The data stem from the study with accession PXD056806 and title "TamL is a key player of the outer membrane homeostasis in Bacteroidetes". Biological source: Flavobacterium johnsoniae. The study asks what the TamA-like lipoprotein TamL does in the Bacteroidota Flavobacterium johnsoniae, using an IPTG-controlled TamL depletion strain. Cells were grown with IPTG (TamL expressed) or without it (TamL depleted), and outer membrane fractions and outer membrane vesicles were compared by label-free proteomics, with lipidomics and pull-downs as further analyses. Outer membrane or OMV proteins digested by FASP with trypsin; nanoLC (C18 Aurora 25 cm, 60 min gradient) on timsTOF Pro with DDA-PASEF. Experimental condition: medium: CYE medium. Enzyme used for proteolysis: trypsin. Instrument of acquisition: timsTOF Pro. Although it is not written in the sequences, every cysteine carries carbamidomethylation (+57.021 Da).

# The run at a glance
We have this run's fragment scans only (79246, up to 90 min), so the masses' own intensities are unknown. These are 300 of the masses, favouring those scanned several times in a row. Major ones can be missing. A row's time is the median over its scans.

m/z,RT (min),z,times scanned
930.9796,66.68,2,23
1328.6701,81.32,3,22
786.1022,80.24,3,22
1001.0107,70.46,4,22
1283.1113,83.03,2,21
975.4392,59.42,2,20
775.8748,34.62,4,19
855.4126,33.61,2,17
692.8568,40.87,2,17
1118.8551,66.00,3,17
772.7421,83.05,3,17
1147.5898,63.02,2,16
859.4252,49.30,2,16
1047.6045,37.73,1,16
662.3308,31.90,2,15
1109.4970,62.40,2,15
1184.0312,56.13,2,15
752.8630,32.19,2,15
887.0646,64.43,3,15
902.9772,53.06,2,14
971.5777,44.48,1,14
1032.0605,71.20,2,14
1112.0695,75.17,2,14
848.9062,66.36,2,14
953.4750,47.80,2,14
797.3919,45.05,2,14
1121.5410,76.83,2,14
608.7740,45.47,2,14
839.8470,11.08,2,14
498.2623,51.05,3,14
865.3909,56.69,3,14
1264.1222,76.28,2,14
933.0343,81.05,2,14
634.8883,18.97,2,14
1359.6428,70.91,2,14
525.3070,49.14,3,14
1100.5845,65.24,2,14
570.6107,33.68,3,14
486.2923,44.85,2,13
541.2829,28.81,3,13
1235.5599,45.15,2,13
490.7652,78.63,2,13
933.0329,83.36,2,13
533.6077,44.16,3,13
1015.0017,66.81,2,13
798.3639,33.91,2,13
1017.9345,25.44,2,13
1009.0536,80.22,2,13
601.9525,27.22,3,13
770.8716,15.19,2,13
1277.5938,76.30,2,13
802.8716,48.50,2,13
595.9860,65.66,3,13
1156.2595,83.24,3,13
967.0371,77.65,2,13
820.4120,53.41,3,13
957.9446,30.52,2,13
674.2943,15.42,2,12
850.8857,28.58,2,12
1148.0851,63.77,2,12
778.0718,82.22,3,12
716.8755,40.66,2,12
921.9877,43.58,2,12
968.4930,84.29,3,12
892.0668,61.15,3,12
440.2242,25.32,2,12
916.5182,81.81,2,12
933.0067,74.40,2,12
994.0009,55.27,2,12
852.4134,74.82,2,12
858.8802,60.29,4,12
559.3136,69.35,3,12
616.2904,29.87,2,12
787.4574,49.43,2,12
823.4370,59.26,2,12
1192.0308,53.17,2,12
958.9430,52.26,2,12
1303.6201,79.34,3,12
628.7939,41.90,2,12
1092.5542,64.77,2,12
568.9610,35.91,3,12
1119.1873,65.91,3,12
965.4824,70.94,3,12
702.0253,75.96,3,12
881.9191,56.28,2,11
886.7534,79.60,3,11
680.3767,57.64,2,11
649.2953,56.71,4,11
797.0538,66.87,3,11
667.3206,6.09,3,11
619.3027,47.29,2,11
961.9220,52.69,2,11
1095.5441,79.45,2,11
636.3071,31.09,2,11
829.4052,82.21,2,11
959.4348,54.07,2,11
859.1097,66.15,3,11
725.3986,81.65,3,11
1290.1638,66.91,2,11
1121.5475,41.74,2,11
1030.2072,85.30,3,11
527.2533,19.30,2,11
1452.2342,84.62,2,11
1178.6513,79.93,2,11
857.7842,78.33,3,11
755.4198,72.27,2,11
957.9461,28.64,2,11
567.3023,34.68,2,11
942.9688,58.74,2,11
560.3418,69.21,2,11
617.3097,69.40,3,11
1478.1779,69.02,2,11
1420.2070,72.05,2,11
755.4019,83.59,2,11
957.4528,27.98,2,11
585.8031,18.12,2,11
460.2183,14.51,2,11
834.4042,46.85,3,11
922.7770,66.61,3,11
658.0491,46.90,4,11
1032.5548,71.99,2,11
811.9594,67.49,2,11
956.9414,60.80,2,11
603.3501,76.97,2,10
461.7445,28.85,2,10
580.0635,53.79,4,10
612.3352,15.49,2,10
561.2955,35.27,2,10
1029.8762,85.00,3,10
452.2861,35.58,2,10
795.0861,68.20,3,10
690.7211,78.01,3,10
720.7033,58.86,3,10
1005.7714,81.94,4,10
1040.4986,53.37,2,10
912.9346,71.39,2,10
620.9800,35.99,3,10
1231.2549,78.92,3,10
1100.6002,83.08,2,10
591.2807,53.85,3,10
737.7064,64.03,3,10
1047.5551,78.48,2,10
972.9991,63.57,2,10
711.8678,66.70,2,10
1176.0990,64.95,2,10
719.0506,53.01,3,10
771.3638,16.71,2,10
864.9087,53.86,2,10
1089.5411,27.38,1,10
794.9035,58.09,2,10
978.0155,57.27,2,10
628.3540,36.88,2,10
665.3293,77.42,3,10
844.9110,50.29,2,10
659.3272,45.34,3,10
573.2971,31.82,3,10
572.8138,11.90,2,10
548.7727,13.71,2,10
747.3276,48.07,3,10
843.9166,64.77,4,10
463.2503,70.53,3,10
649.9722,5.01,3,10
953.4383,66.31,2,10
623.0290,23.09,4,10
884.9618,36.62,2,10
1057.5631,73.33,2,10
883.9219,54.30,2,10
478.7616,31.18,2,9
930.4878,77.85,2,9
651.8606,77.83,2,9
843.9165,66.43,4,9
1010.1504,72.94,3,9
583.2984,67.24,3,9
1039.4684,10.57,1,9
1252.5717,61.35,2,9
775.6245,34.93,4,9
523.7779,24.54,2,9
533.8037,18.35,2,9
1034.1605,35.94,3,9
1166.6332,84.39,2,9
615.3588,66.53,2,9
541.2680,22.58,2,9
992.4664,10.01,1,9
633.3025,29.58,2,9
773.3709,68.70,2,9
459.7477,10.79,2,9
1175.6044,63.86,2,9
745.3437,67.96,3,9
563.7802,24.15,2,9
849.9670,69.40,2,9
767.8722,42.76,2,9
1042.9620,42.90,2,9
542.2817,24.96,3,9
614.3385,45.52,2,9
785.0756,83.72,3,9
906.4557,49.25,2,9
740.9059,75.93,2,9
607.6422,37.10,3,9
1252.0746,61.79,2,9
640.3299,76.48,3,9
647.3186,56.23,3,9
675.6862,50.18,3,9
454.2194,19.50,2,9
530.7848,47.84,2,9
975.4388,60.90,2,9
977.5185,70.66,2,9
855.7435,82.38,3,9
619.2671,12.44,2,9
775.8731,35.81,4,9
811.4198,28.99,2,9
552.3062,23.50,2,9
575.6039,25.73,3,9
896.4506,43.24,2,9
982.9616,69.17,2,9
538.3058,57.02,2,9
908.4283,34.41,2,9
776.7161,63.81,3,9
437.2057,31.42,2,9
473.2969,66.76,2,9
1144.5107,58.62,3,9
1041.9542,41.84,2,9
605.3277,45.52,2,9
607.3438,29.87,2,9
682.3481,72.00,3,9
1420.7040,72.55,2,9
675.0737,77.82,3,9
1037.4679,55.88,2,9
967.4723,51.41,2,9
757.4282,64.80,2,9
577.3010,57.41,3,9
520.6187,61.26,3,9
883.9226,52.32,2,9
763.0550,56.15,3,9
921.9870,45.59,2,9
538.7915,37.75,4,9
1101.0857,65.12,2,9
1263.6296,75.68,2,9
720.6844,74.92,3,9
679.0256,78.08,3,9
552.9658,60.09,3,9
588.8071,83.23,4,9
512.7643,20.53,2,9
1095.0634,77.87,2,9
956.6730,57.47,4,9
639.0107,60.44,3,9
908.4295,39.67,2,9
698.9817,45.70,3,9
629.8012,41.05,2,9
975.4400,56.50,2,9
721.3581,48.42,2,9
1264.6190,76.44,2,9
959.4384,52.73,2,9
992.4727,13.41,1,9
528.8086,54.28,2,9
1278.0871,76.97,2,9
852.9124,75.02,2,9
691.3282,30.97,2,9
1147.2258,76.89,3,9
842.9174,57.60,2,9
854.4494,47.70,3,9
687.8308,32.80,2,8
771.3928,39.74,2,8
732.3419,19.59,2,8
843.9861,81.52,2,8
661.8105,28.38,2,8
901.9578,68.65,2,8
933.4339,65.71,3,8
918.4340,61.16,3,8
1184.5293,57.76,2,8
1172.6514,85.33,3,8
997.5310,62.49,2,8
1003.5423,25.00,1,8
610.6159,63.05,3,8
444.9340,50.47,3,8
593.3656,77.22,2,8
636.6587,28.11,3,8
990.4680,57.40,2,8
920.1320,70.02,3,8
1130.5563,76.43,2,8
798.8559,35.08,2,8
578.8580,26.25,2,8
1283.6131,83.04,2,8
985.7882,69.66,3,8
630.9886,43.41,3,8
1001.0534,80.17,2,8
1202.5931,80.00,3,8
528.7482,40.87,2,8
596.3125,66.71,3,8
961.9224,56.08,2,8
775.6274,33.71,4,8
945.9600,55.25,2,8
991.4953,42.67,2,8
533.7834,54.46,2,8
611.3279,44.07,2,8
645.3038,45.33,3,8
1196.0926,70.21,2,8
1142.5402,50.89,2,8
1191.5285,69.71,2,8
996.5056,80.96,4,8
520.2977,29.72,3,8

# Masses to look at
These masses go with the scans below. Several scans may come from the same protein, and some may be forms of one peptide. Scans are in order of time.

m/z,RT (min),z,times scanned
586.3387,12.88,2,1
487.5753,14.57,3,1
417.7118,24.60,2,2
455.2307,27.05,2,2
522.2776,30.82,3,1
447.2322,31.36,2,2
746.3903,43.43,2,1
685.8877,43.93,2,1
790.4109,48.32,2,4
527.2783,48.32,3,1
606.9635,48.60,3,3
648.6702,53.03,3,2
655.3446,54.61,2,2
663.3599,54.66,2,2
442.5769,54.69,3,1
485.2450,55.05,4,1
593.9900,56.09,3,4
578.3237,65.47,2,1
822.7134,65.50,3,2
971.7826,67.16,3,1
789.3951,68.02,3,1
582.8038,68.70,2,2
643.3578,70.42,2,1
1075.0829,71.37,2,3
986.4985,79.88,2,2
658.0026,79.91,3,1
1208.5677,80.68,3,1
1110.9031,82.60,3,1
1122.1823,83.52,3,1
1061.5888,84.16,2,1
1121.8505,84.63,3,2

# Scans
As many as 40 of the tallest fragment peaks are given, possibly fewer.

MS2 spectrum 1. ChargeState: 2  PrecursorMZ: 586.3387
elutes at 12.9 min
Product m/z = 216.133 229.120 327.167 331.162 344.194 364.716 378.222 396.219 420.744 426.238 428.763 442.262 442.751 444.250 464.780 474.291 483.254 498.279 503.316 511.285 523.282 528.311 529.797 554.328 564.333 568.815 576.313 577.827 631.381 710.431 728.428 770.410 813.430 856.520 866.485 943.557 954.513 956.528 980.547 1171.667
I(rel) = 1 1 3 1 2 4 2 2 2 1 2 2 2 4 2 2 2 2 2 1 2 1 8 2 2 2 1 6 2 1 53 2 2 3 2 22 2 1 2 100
Possible peptides:
1. LDSKPQTLAAK (secure, 99%)
From: 3-methyl-2-oxobutanoate dehydrogenase (2-methylpropanoyl-transferring) (Fjoh_4512, A5FBA2)
Interpreted peaks:
503.316 y5
631.381 y6
728.428 y7
364.716 y7(2+)
856.520 y8
428.763 y8(2+)
943.557 y9
529.797 y10(2+)
229.120 b2
444.250 b4
770.410 b7
954.513 b9
710.431 y7-H2O
426.238 b4-H2O
523.282 b5-H2O
577.827 precursor-NH3(2+)
1171.667 precursor
216.133 int(SK)
327.167 int(PQT)
331.162 int(DSK)
511.285 int(PQTLA)

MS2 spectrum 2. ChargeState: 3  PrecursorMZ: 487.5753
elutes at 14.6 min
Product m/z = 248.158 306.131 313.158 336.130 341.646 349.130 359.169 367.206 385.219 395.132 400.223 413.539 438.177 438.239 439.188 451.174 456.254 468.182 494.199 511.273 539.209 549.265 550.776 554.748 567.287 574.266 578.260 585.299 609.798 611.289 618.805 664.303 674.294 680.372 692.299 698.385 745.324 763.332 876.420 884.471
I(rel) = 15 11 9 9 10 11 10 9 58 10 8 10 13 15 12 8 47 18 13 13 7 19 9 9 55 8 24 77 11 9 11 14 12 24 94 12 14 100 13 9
Possible peptides:
1. ELT[-18.0106]DHNALEAHTK (uncertain, 50%)
2. ELTD[-18.0106]HNALEAHTK (outside chance, 25%)
3. E[-18.0106]LTDHNALEAHTK (outside chance, 15%)
From: Predicted Fe2+/Mn2+ transporter, VIT1/CCC1 family (SAMN05444388_12513, A0A1M5W8G7)
Interpreted peaks (top candidate):
248.158 y2
385.219 y3
456.254 y4
585.299 y5
698.385 y6
609.798 y11(2+)
578.260 b5
692.299 b6
763.332 b7
876.420 b8
367.206 y3-H2O
438.239 y4-H2O
567.287 y5-H2O
680.372 y6-H2O
674.294 b6-H2O
745.324 b7-H2O
664.303 a6
336.130 int(T[-18.0106]DH)

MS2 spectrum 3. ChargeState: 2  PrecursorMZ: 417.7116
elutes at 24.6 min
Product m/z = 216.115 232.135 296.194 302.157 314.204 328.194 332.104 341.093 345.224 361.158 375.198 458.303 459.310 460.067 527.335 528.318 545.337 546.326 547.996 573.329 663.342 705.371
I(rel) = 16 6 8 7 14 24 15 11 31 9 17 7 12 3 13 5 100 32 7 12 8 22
Possible peptides:
1. ECSLLGR (secure, 99%)
From: 3-methyl-2-oxobutanoate dehydrogenase (2-methylpropanoyl-transferring) (Fjoh_4512, A5FBA2)
Interpreted peaks:
345.224 y3
458.303 y4
545.337 y5
705.371 y6
328.194 y3-NH3
527.335 y5-H2O
528.318 y5-NH3

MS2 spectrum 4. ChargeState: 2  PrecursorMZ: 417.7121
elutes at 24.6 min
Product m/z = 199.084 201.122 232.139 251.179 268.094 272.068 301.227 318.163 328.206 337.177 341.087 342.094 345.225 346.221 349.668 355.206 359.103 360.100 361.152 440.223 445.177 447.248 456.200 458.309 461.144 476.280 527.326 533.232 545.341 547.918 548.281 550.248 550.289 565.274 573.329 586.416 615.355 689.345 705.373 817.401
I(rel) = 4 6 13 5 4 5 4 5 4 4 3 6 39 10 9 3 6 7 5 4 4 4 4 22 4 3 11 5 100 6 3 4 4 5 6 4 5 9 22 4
Same precursor as scan 3 and at about the same time. Shared peaks include scan 3's y3, y4, y5 and y6.
Possible peptides:
1. ECSLLGR (secure, 99%)
From: 3-methyl-2-oxobutanoate dehydrogenase (2-methylpropanoyl-transferring) (Fjoh_4512, A5FBA2)
Interpreted peaks:
232.139 y2
345.225 y3
458.309 y4
545.341 y5
705.373 y6
527.326 y5-H2O
272.068 b2-H2O
359.103 b3-H2O
201.122 int(SL)
361.152 int(CSL)

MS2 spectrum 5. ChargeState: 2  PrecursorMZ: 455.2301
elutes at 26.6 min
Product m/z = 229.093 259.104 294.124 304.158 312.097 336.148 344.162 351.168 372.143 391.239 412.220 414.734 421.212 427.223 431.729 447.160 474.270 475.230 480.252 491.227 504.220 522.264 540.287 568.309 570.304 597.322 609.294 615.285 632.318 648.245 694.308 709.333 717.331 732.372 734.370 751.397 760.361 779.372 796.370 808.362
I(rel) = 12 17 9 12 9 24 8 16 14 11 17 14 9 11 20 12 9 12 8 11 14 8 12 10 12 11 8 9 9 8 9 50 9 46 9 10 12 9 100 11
Possible peptides:
1. LSGNM[+15.9949]IMK (probable, 90%)
2. LSGNMIM[+15.9949]K (outside chance, 10%)
From: Lipoprotein (SAMN05444388_10516, A0A1M7BZZ2)
Interpreted peaks (top candidate):
391.239 y3
709.333 y6
796.370 y7
632.318 b6
732.372 y7-CH4SO
568.309 b6-CH4SO
615.285 b6-NH3
259.104 int(SGN)

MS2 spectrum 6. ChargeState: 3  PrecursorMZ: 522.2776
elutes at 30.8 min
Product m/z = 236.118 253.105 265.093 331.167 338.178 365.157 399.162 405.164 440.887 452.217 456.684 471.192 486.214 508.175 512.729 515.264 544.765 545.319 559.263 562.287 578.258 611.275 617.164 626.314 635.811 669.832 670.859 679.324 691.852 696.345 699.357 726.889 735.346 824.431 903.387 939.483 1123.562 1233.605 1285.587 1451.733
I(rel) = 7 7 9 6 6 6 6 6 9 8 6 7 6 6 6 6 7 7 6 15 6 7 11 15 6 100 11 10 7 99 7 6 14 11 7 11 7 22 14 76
Possible peptides:
1. ILSQNANKPFNYR (secure, 99%)
From: Ribonuclease R (rnr, A0A1M5HMR3)
Interpreted peaks:
338.178 y2
452.217 y3
696.345 y5
824.431 y6
1123.562 y9
562.287 y9(2+)
626.314 y10(2+)
669.832 y11(2+)
1451.733 y12
679.324 y5-NH3

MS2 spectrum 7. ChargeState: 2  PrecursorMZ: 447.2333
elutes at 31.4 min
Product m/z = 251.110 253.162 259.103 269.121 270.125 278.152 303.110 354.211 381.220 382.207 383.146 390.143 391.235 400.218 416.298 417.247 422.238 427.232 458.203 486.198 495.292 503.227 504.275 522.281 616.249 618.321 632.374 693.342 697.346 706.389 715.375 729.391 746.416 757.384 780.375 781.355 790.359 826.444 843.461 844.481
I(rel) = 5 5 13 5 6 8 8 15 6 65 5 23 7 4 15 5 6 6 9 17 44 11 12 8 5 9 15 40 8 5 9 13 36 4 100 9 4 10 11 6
Against scan 5, the neutral mass is about 15.99 Da lighter. Recurring here: that scan's y3. Shifted by that mass: scan 5's y6 to 693.342, y7 to 780.375.
Possible peptides:
1. LSGNMIMK (secure, 98%)
From: Lipoprotein (SAMN05444388_10516, A0A1M7BZZ2)
Interpreted peaks:
278.152 y2
391.235 y3
522.281 y4
693.342 y6
780.375 y7
503.227 b5
486.198 b5-NH3
259.103 int(SGN)
303.110 int(GNM)
390.143 int(SGNM)

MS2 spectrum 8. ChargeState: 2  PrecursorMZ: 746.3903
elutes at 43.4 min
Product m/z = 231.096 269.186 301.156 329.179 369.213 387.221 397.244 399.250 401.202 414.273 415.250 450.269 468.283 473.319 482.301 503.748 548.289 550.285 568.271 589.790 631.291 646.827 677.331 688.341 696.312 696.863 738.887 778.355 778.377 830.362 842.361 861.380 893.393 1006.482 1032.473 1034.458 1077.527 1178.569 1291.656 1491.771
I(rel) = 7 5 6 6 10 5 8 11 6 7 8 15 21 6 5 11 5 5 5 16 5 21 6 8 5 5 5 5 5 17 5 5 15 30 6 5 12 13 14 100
Possible peptides:
1. VTITALDTEHYTK (secure, 99%)
From: NLP/P60 protein (Fjoh_4966, A5FA04)
Interpreted peaks:
548.289 y4
677.331 y5
778.377 y6
893.393 y7
1006.482 y8
503.748 y8(2+)
1077.527 y9
1178.569 y10
589.790 y10(2+)
1291.656 y11
696.863 y12(2+)
415.250 b4
688.341 y12-NH3(2+)
397.244 b4-H2O
468.283 b5-H2O
1491.771 precursor
401.202 int(TALD)

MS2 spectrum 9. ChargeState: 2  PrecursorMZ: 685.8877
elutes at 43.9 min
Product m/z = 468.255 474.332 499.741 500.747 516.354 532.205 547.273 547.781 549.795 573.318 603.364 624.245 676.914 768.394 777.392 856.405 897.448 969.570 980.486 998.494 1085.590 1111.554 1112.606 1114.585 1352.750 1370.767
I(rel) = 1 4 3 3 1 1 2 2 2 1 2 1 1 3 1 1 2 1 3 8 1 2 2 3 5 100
Possible peptides:
1. VRPDSNVETLLK (probable, 90%)
From: Outer membrane receptor proteins, mostly Fe transport (SAMN05444388_113112, A0A1M5UEQ7)
Interpreted peaks:
474.332 y4
603.364 y5
468.255 b4
768.394 b7
897.448 b8
998.494 b9
499.741 b9(2+)
1111.554 b10
549.795 y10-NH3(2+)
980.486 b9-H2O
547.273 b10-H2O(2+)
547.781 b10-NH3(2+)

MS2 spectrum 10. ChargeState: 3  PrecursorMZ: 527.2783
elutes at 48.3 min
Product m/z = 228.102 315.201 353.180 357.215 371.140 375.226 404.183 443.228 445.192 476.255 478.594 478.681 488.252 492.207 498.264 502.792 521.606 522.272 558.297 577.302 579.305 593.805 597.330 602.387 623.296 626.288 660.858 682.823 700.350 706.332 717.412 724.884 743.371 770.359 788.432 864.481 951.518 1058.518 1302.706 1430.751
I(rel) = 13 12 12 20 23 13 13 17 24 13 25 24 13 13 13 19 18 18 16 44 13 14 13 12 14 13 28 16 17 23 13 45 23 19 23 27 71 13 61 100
Possible peptides:
1. MQQGAISFDKVEVK (secure, 99%)
From: Ribonuclease R (rnr, A0A1M5HMR3)
Interpreted peaks:
375.226 y3
602.387 y5
717.412 y6
864.481 y7
951.518 y8
476.255 y8(2+)
660.858 y12(2+)
724.884 y13(2+)
445.192 b4
357.215 y3-H2O
1302.706 y12-H2O
1430.751 y13-H2O
371.140 b3-NH3
521.606 precursor-NH3(3+)

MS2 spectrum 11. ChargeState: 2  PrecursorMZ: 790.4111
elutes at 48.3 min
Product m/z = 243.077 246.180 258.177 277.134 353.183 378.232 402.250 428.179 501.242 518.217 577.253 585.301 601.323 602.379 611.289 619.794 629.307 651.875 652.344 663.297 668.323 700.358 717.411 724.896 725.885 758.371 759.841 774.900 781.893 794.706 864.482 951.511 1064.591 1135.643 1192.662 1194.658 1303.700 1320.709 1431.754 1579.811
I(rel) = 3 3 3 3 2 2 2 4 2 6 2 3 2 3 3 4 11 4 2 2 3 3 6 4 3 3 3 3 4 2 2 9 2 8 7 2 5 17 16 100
Same neutral mass as scan 10, in a different charge state and at about the same time. Recurring here: scan 10's y5, y6, y7, y8 and y13(2+).
Possible peptides:
1. MQQGAISFDKVEVK (secure, 99%)
From: Ribonuclease R (rnr, A0A1M5HMR3)
Interpreted peaks:
246.180 y2
602.379 y5
717.411 y6
864.482 y7
951.511 y8
1064.591 y9
1135.643 y10
1192.662 y11
1320.709 y12
724.896 y13(2+)
629.307 b6
1303.700 y12-NH3
652.344 y12-NH3(2+)
1431.754 y13-NH3
243.077 b2-NH3
611.289 b6-H2O
781.893 precursor-NH3(2+)
1579.811 precursor

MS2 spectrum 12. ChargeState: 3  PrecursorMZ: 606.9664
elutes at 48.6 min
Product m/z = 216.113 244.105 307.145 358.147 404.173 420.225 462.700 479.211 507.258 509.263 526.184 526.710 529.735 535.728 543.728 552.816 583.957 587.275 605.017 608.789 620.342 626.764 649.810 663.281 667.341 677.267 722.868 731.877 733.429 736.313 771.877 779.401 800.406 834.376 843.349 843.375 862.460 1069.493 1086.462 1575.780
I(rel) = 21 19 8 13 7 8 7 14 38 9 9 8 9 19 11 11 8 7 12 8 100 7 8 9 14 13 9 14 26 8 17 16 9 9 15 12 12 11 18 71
Possible peptides:
1. GWNQDNKNEIISLCK (secure, 99%)
From: Tetratricopeptide TPR_2 repeat protein (Fjoh_2787, A5FG56)
Interpreted peaks:
307.145 y2
420.225 y3
507.258 y4
620.342 y5
733.429 y6
862.460 y7
552.816 y9(2+)
667.341 y11(2+)
1575.780 y13
244.105 b2
358.147 b3
843.375 b7
479.211 b8(2+)
1086.462 b9
543.728 b9(2+)
722.868 y12-NH3(2+)
779.401 y13-H2O(2+)
216.113 a2

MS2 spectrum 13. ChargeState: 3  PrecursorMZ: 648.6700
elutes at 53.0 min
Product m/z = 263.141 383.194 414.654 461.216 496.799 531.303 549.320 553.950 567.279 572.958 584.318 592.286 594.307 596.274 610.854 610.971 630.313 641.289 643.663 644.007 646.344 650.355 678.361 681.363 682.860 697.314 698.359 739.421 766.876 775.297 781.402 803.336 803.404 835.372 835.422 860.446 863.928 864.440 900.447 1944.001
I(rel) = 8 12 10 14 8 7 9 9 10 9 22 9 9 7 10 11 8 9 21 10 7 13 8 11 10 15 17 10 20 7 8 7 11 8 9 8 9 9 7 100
Possible peptides:
1. LNLAHVYLVSHNYSDAK (probable, 90%)
From: Tetratricopeptide TPR_2 repeat protein (Fjoh_2787, A5FG56)
Interpreted peaks:
697.314 y6
461.216 y8(2+)
567.279 y10(2+)
698.359 y12(2+)
766.876 y13(2+)
572.958 y15(3+)
610.971 y16(3+)
549.320 b5
681.363 b12(2+)
863.928 b15(2+)
531.303 b5-H2O
1944.001 precursor

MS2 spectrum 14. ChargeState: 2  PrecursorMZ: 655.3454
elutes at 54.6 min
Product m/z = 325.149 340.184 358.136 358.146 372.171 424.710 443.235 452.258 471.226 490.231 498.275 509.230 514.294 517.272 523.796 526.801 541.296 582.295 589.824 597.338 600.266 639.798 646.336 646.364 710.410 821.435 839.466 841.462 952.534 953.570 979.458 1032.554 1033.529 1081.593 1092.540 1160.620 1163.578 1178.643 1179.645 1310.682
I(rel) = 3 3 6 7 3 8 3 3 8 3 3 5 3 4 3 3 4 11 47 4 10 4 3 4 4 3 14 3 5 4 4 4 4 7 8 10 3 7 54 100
Possible peptides:
1. MPEIELHELAK (secure, 99%)
From: Predicted Fe2+/Mn2+ transporter, VIT1/CCC1 family (SAMN05444388_12513, A0A1M5W8G7)
Interpreted peaks:
597.338 y5
710.410 y6
839.466 y7
952.534 y8
1081.593 y9
541.296 y9(2+)
1178.643 y10
589.824 y10(2+)
358.146 b3
471.226 b4
600.266 b5
979.458 b8
490.231 b8(2+)
1092.540 b9
1163.578 b10
582.295 b10(2+)
1160.620 y10-H2O
443.235 a4
646.336 precursor-H2O(2+)
340.184 int(PEI)

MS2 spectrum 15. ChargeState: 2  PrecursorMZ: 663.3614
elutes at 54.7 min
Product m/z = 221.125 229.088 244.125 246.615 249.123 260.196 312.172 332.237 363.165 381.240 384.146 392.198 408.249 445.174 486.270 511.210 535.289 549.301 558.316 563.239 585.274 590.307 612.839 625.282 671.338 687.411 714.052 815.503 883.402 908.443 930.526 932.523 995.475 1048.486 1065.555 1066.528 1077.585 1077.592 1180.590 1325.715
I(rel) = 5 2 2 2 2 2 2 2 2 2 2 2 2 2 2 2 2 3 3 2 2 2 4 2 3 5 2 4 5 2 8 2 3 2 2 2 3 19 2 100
Possible peptides:
1. TFFDKDGAIAIK (secure, 99%)
From: Outer membrane receptor proteins, mostly Fe transport (SAMN05444388_113112, A0A1M5UEQ7)
Interpreted peaks:
260.196 y2
687.411 y7
815.503 y8
408.249 y8(2+)
930.526 y9
1077.592 y10
612.839 y11(2+)
249.123 b2
511.210 b4
995.475 b9
1066.528 b10
590.307 b11(2+)
221.125 a2
1325.715 precursor

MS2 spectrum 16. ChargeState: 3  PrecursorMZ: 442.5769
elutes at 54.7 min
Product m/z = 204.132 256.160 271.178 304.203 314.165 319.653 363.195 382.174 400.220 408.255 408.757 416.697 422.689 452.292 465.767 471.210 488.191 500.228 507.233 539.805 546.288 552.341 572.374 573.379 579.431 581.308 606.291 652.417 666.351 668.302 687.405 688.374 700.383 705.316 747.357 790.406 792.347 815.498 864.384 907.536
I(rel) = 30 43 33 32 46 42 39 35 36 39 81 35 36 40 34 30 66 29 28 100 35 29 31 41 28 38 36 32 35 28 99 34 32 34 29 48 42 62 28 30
The same neutral mass as scan 15, at another charge and at about the same time. Recurring here: scan 15's y7, y8 and y8(2+).
Possible peptides:
1. TFFDKDGAIAIK (probable, 90%)
From: Outer membrane receptor proteins, mostly Fe transport (SAMN05444388_113112, A0A1M5UEQ7)
Interpreted peaks:
572.374 y6
687.405 y7
815.498 y8
408.255 y8(2+)
465.767 y9(2+)
864.384 b8-H2O

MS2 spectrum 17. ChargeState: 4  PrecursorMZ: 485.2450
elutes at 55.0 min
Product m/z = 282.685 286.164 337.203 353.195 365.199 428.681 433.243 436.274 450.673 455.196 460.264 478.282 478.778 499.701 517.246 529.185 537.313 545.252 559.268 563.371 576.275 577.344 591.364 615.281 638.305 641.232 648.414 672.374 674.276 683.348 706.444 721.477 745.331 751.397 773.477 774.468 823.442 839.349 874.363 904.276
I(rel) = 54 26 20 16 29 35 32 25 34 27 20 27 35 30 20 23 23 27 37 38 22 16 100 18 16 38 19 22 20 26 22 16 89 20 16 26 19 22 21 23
Possible peptides:
1. TVIGHLGIICEADGMHSK (uncertain, 60%)
From: NLP/P60 protein (Fjoh_4966, A5FA04), if the peptide is right
Interpreted peaks:
559.268 y5
745.331 y7
874.363 y8
353.195 y3-H2O
428.681 y8-H2O(2+)
773.477 b8-H2O

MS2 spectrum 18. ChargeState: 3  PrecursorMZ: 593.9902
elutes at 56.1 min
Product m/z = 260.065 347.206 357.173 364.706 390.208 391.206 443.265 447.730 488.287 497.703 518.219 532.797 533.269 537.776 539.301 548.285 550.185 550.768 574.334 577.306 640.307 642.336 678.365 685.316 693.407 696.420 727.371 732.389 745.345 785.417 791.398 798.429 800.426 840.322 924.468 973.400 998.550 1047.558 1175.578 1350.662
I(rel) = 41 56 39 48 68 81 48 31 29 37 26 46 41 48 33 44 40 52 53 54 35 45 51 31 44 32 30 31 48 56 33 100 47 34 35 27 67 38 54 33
Possible peptides:
1. AIIGIHNSVM[+15.9949]GPALGGTR (probable, 90%)
From: Leucine dehydrogenase (SAMN05444388_10660, A0A1M5PV76)
Interpreted peaks:
390.208 y4
574.334 y6
364.706 y8(2+)
1175.578 y12
798.429 y16(2+)

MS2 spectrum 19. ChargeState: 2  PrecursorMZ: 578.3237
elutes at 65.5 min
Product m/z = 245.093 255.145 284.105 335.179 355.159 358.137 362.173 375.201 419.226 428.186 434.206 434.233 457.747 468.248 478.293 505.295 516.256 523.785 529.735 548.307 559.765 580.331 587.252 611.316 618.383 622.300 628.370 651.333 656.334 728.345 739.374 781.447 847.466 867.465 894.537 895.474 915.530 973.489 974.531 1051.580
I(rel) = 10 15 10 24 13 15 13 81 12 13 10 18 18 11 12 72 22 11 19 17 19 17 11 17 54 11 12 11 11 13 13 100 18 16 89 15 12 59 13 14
Possible peptides:
1. NFIYIGTLSK (probable, 90%)
From: Transcriptional regulator, GntR family (Fjoh_4138, A5FCC5)
Interpreted peaks:
505.295 y5
618.383 y6
781.447 y7
894.537 y8
375.201 b3
245.093 b2-NH3

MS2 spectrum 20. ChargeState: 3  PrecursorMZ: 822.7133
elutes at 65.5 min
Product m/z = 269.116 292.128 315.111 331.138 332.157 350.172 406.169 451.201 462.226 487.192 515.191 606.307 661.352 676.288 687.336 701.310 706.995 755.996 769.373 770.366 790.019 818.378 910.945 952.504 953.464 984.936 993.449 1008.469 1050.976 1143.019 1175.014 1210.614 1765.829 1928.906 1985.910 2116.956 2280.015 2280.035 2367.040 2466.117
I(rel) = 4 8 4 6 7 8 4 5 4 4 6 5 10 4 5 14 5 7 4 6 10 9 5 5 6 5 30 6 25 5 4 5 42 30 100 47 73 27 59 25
Possible peptides:
1. VSYMGYQTYYEEYKGLTENK (secure, 99%)
From: Outer membrane receptor proteins, mostly Fe transport (SAMN05444388_113112, A0A1M5UEQ7)
Interpreted peaks:
661.352 y6
952.504 y8
1210.614 y10
687.336 y11(2+)
1765.829 y14
1928.906 y15
1985.910 y16
993.449 y16(2+)
2116.956 y17
2280.015 y18
2367.040 y19
350.172 b3
701.310 b6
984.936 y16-NH3(2+)
1175.014 y19-H2O(2+)
332.157 b3-H2O
2466.117 precursor
292.128 int(YQ)

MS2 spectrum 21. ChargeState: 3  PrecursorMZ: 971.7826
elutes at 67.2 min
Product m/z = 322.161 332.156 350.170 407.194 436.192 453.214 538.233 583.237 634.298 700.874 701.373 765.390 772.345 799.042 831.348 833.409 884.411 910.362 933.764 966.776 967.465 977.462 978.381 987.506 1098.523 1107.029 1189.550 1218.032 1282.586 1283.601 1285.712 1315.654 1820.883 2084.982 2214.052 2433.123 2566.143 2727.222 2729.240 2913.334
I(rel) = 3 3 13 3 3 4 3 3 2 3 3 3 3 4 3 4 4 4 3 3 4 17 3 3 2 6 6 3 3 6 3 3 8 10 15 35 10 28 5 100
Compared with scan 20, the neutral mass is about 447.21 Da heavier. Recurring here: that scan's b3. Shifted by that mass: that scan's y16 to 2433.123 (y20 here), y18 to 2727.222 (y22 here).
Possible peptides:
1. VSYMGYQTYYEEYKGLTENKDFGK (probable, 90%)
From: Outer membrane receptor proteins, mostly Fe transport (SAMN05444388_113112, A0A1M5UEQ7)
Interpreted peaks:
1820.883 y15
2084.982 y17
1107.029 y18(2+)
2433.123 y20
1282.586 y21(2+)
2727.222 y22
350.170 b3
538.233 b5
332.156 b3-H2O
2913.334 precursor

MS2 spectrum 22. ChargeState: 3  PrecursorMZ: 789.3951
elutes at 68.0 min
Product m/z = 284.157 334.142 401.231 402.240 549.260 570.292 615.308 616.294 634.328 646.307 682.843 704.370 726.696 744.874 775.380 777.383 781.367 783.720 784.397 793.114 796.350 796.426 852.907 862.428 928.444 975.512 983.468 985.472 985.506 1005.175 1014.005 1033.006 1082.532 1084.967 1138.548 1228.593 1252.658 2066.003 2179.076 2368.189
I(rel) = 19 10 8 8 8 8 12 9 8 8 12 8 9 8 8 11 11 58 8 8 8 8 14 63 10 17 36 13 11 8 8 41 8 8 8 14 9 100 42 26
Possible peptides:
1. TSIVNFDNHSLYLNNATDLSK (probable, 90%)
From: Outer membrane receptor proteins, mostly Fe transport (SAMN05444388_113112, A0A1M5UEQ7)
Interpreted peaks:
862.428 y8
975.512 y9
852.907 y15(2+)
983.468 y17(2+)
1033.006 y18(2+)
726.696 y19(3+)
777.383 b7
1228.593 b11
284.157 b3-H2O
549.260 b10-H2O(2+)
783.720 precursor-NH3(3+)

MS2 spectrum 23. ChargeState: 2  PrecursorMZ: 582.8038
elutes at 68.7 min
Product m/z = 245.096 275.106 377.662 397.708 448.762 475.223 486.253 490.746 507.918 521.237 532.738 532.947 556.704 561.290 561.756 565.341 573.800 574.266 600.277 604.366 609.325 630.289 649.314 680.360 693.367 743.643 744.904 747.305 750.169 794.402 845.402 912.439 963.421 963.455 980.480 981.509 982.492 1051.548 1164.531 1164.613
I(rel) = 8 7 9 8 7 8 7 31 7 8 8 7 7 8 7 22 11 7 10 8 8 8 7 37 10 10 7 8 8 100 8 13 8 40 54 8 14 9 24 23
Possible peptides:
1. LAWNDASFLK (probable, 90%)
From: Thioredoxin-related protein (SAMN05444388_11575, A0A1M5V0N9)
Interpreted peaks:
680.360 y6
794.402 y7
397.708 y7(2+)
980.480 y8
490.746 y8(2+)
600.277 b5
963.455 y8-NH3
573.800 precursor-H2O(2+)

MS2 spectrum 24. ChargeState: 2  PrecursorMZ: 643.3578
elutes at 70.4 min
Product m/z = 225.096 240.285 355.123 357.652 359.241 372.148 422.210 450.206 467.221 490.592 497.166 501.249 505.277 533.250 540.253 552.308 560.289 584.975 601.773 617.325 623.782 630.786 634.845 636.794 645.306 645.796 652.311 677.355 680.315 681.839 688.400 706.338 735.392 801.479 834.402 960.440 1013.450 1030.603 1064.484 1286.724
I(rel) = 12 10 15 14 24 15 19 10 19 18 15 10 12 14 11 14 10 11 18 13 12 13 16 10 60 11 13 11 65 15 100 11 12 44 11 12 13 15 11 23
Possible peptides:
1. EQNLIDTLAIR (probable, 90%)
From: Ribonuclease R (rnr, A0A1M5HMR3)
Interpreted peaks:
359.241 y3
688.400 y6
801.479 y7
372.148 b3
355.123 b3-NH3
467.221 b4-H2O
634.845 precursor-NH3(2+)

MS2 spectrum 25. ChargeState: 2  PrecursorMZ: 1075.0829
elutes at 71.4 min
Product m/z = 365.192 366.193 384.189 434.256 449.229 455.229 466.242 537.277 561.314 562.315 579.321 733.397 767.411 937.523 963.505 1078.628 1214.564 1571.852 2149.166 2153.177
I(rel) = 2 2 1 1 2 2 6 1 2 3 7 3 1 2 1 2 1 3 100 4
Possible peptides: no confident match

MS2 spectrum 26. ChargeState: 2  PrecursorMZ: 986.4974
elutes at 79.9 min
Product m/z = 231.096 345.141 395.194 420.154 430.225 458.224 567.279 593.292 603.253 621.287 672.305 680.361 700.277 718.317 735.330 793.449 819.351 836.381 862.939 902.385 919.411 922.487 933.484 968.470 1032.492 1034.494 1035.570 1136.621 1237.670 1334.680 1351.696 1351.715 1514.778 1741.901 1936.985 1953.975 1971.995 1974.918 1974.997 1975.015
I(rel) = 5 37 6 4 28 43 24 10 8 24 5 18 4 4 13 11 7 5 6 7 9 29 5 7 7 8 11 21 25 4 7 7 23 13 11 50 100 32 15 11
Possible peptides:
1. TENIYNTTLEIIDYAAK (secure, 99%)
From: Leucine dehydrogenase (SAMN05444388_10660, A0A1M5PV76)
Interpreted peaks:
567.279 y5
680.361 y6
793.449 y7
922.487 y8
1035.570 y9
1136.621 y10
1237.670 y11
1351.715 y12
1514.778 y13
1741.901 y15
231.096 b2
345.141 b3
458.224 b4
621.287 b5
735.330 b6
836.381 b7
1334.680 y12-NH3
862.939 y15-NH3(2+)
819.351 b7-NH3
919.411 b8-H2O
1032.492 b9-H2O
593.292 a5
1971.995 precursor

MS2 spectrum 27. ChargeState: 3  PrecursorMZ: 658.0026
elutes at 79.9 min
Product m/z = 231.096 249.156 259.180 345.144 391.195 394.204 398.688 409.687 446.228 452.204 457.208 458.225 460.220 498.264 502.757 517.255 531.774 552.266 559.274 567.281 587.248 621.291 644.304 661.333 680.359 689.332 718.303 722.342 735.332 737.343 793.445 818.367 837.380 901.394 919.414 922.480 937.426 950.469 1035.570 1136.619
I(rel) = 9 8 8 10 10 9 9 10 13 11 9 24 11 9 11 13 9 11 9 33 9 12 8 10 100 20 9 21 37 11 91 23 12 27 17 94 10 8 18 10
Same neutral mass as scan 26, at another charge and at about the same time. Shared peaks include scan 26's b5, b6, y5, y6, y7, y8, y9 and y10.
Possible peptides:
1. TENIYNTTLEIIDYAAK (secure, 99%)
From: Leucine dehydrogenase (SAMN05444388_10660, A0A1M5PV76)
Interpreted peaks:
567.281 y5
680.359 y6
793.445 y7
922.480 y8
1035.570 y9
1136.619 y10
231.096 b2
345.144 b3
458.225 b4
621.291 b5
735.332 b6
937.426 b8
718.303 b6-NH3
818.367 b7-H2O
919.414 b8-H2O
391.195 int(NIY)

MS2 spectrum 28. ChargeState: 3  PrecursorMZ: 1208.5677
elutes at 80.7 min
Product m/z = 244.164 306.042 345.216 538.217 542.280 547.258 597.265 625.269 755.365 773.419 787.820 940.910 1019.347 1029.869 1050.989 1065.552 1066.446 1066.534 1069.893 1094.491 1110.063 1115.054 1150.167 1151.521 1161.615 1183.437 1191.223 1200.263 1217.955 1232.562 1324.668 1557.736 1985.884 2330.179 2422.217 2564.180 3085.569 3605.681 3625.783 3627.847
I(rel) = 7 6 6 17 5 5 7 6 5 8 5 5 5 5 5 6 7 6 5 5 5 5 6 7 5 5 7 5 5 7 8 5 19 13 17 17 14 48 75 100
Possible peptides:
1. TFNFDPDTQEYTDLNLALSNYTSSIQNSVTPK (probable, 90%)
From: Outer membrane receptor proteins, mostly Fe transport (SAMN05444388_113112, A0A1M5UEQ7)
Interpreted peaks:
244.164 y2
345.216 y3
773.419 y7
1161.615 y11
1324.668 y12
1557.736 y28(2+)
625.269 b5
1066.446 b9
1985.884 b17
2564.180 b22
597.265 a5

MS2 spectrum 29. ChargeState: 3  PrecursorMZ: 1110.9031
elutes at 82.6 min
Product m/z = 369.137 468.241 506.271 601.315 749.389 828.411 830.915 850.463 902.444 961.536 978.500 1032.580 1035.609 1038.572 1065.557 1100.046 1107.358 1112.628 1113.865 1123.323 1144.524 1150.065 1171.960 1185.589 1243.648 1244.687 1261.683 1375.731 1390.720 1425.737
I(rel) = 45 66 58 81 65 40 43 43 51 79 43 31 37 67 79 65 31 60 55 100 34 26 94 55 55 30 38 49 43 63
Possible peptides:
1. LDLPYFVLATQNPIEQEGTYPLPEAQLDR (probable, 90%)
From: MoxR-like ATPase (SAMN05444388_11336, A0A1M5U7V8)
Interpreted peaks:
828.411 y7
1038.572 y9
601.315 y10(2+)
978.500 y17(2+)
1150.065 y20(2+)
1185.589 y21(2+)
749.389 b6
961.536 b8
1032.580 b9
1261.683 b11
1375.731 b12

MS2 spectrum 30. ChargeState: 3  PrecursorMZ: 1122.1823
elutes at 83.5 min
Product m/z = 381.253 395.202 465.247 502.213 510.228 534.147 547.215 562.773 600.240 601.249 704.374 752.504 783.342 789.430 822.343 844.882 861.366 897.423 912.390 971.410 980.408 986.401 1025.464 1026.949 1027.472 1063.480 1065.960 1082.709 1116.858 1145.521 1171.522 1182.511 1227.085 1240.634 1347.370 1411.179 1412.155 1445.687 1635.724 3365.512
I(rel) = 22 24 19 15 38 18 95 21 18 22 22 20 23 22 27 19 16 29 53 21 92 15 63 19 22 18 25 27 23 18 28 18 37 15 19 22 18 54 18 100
Possible peptides:
1. DMTQAAGFYNTLLECDEPALVIECLN[+0.9840]GYR (probable, 85%)
From: 3-methyl-2-oxobutanoate dehydrogenase (2-methylpropanoyl-transferring) (Fjoh_4512, A5FBA2)
Interpreted peaks:
395.202 y3
510.228 y4
783.342 y6
912.390 y7
1025.464 y8
562.773 y9(2+)
547.215 b5
822.343 b8
600.240 b6-H2O
534.147 int(ECDE)

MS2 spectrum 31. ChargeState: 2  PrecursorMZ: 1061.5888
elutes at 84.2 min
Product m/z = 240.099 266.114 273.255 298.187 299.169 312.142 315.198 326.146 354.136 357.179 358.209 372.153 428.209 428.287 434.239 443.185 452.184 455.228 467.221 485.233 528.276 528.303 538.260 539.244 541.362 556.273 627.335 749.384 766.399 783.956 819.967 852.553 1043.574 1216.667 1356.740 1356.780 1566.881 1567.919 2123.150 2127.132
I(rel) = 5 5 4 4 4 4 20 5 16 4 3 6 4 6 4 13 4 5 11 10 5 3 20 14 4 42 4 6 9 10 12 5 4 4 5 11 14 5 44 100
Possible peptides:
1. EQNLAPLPFEMPLTLIPAK (probable, 90%)
From: Type IV secretory pathway, VirJ component (SAMN05444388_104401, A0A1M5N351)
Interpreted peaks:
315.198 y3
428.287 y4
541.362 y5
852.553 y8
1356.740 y12
1566.881 y14
783.956 y14(2+)
372.153 b3
485.233 b4
556.273 b5
766.399 b7
240.099 b2-H2O
354.136 b3-H2O
467.221 b4-H2O
538.260 b5-H2O
539.244 b5-NH3
749.384 b7-NH3
528.276 a5
299.169 int(NLA)
358.209 int(LPF)

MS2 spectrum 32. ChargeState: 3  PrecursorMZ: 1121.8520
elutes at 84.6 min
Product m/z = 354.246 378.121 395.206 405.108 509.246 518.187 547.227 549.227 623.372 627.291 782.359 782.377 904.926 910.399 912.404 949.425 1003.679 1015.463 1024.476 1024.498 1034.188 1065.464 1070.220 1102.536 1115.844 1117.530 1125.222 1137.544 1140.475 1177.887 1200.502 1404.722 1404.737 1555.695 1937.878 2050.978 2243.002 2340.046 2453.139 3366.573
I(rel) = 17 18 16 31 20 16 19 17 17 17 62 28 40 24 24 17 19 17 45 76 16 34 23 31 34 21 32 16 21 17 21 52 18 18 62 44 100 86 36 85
Against scan 30, this peptide measures about 0.99 Da lighter. Shared peaks include scan 30's b5 and y3. Shifted by that mass: that scan's y4 to 509.246, y6 to 782.359.
Possible peptides:
1. DMTQAAGFYNTLLECDEPALVIECLNGYR (probable, 90%)
From: 3-methyl-2-oxobutanoate dehydrogenase (2-methylpropanoyl-transferring) (Fjoh_4512, A5FBA2)
Interpreted peaks:
395.206 y3
509.246 y4
782.359 y6
1024.498 y8
1404.737 y12
904.926 y15(2+)
1937.878 y16
2050.978 y17
547.227 b5
1200.502 b11
1555.695 b14
2340.046 b21
2453.139 b22
1115.844 precursor-H2O(3+)
405.108 int(ECD)

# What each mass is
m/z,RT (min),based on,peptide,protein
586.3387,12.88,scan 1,LDSKPQTLAAK,3-methyl-2-oxobutanoate dehydrogenase (2-methylpropanoyl-transferring) (A5FBA2)
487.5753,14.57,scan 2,ELT[-18.0106]DHNALEAHTK (site uncertain),"Predicted Fe2+/Mn2+ transporter, VIT1/CCC1 family (A0A1M5W8G7)"
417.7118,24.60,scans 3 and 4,ECSLLGR,3-methyl-2-oxobutanoate dehydrogenase (2-methylpropanoyl-transferring) (A5FBA2)
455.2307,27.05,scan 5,LSGNM[+15.9949]IMK (site uncertain),Lipoprotein (A0A1M7BZZ2)
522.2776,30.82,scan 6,ILSQNANKPFNYR,rnr
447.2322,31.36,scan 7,LSGNMIMK,Lipoprotein (A0A1M7BZZ2)
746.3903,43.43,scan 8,VTITALDTEHYTK,NLP/P60 protein (A5FA04)
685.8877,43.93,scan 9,VRPDSNVETLLK,"Outer membrane receptor proteins, mostly Fe transport (A0A1M5UEQ7)"
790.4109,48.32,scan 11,MQQGAISFDKVEVK,rnr
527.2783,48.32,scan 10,MQQGAISFDKVEVK,rnr
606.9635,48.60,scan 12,GWNQDNKNEIISLCK,Tetratricopeptide TPR_2 repeat protein (A5FG56)
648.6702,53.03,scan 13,LNLAHVYLVSHNYSDAK,Tetratricopeptide TPR_2 repeat protein (A5FG56)
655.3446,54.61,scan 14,MPEIELHELAK,"Predicted Fe2+/Mn2+ transporter, VIT1/CCC1 family (A0A1M5W8G7)"
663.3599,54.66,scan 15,TFFDKDGAIAIK,"Outer membrane receptor proteins, mostly Fe transport (A0A1M5UEQ7)"
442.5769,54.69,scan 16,TFFDKDGAIAIK,"Outer membrane receptor proteins, mostly Fe transport (A0A1M5UEQ7)"
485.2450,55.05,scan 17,TVIGHLGIICEADGMHSK (uncertain),"NLP/P60 protein (A5FA04), if the peptide is right"
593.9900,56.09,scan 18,AIIGIHNSVM[+15.9949]GPALGGTR,Leucine dehydrogenase (A0A1M5PV76)
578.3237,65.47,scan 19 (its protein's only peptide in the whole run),NFIYIGTLSK,"Transcriptional regulator, GntR family (A5FCC5) (rests on one peptide)"
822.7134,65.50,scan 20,VSYMGYQTYYEEYKGLTENK,"Outer membrane receptor proteins, mostly Fe transport (A0A1M5UEQ7)"
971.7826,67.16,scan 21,VSYMGYQTYYEEYKGLTENKDFGK,"Outer membrane receptor proteins, mostly Fe transport (A0A1M5UEQ7)"
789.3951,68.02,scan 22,TSIVNFDNHSLYLNNATDLSK,"Outer membrane receptor proteins, mostly Fe transport (A0A1M5UEQ7)"
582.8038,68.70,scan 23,LAWNDASFLK,Thioredoxin-related protein (A0A1M5V0N9)
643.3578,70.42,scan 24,EQNLIDTLAIR,rnr
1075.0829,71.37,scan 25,unknown,-
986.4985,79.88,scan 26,TENIYNTTLEIIDYAAK,Leucine dehydrogenase (A0A1M5PV76)
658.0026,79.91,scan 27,TENIYNTTLEIIDYAAK,Leucine dehydrogenase (A0A1M5PV76)
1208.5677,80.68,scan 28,TFNFDPDTQEYTDLNLALSNYTSSIQNSVTPK,"Outer membrane receptor proteins, mostly Fe transport (A0A1M5UEQ7)"
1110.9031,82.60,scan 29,LDLPYFVLATQNPIEQEGTYPLPEAQLDR,MoxR-like ATPase (A0A1M5U7V8)
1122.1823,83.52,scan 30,DMTQAAGFYNTLLECDEPALVIECLN[+0.9840]GYR,3-methyl-2-oxobutanoate dehydrogenase (2-methylpropanoyl-transferring) (A5FBA2)
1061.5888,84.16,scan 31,EQNLAPLPFEMPLTLIPAK,"Type IV secretory pathway, VirJ component (A0A1M5N351)"
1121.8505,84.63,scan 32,DMTQAAGFYNTLLECDEPALVIECLNGYR,3-methyl-2-oxobutanoate dehydrogenase (2-methylpropanoyl-transferring) (A5FBA2)

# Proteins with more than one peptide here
- Scans 1, 3, 4, 30 and 32: 3 peptides of 3-methyl-2-oxobutanoate dehydrogenase (2-methylpropanoyl-transferring) (Fjoh_4512, A5FBA2). These scans cover residues 31-37, 614-642 and 752-762 of its 804 residues.
- Scans 2 and 14: 2 peptides of Predicted Fe2+/Mn2+ transporter, VIT1/CCC1 family (SAMN05444388_12513, A0A1M5W8G7). These scans cover residues 89-99 and 117-129 of its 229 residues.
- Scans 6, 10, 11 and 24: 3 peptides of Ribonuclease R (rnr, A0A1M5HMR3). These scans cover residues 22-34, 430-443 and 540-550 of its 726 residues.
- Scans 9, 15, 16, 20, 21, 22 and 28: 6 peptides of Outer membrane receptor proteins, mostly Fe transport (SAMN05444388_113112, A0A1M5UEQ7). These scans cover residues 81-104, 142-153, 182-193, 533-564 and 582-602 of its 920 residues.
- Scans 12 and 13: 2 peptides of Tetratricopeptide TPR_2 repeat protein (Fjoh_2787, A5FG56). These scans cover residues 191-205 and 338-354 of its 400 residues.
- Scans 18, 26 and 27: 2 peptides of Leucine dehydrogenase (SAMN05444388_10660, A0A1M5PV76). These scans cover residues 66-83 and 350-366 of its 393 residues.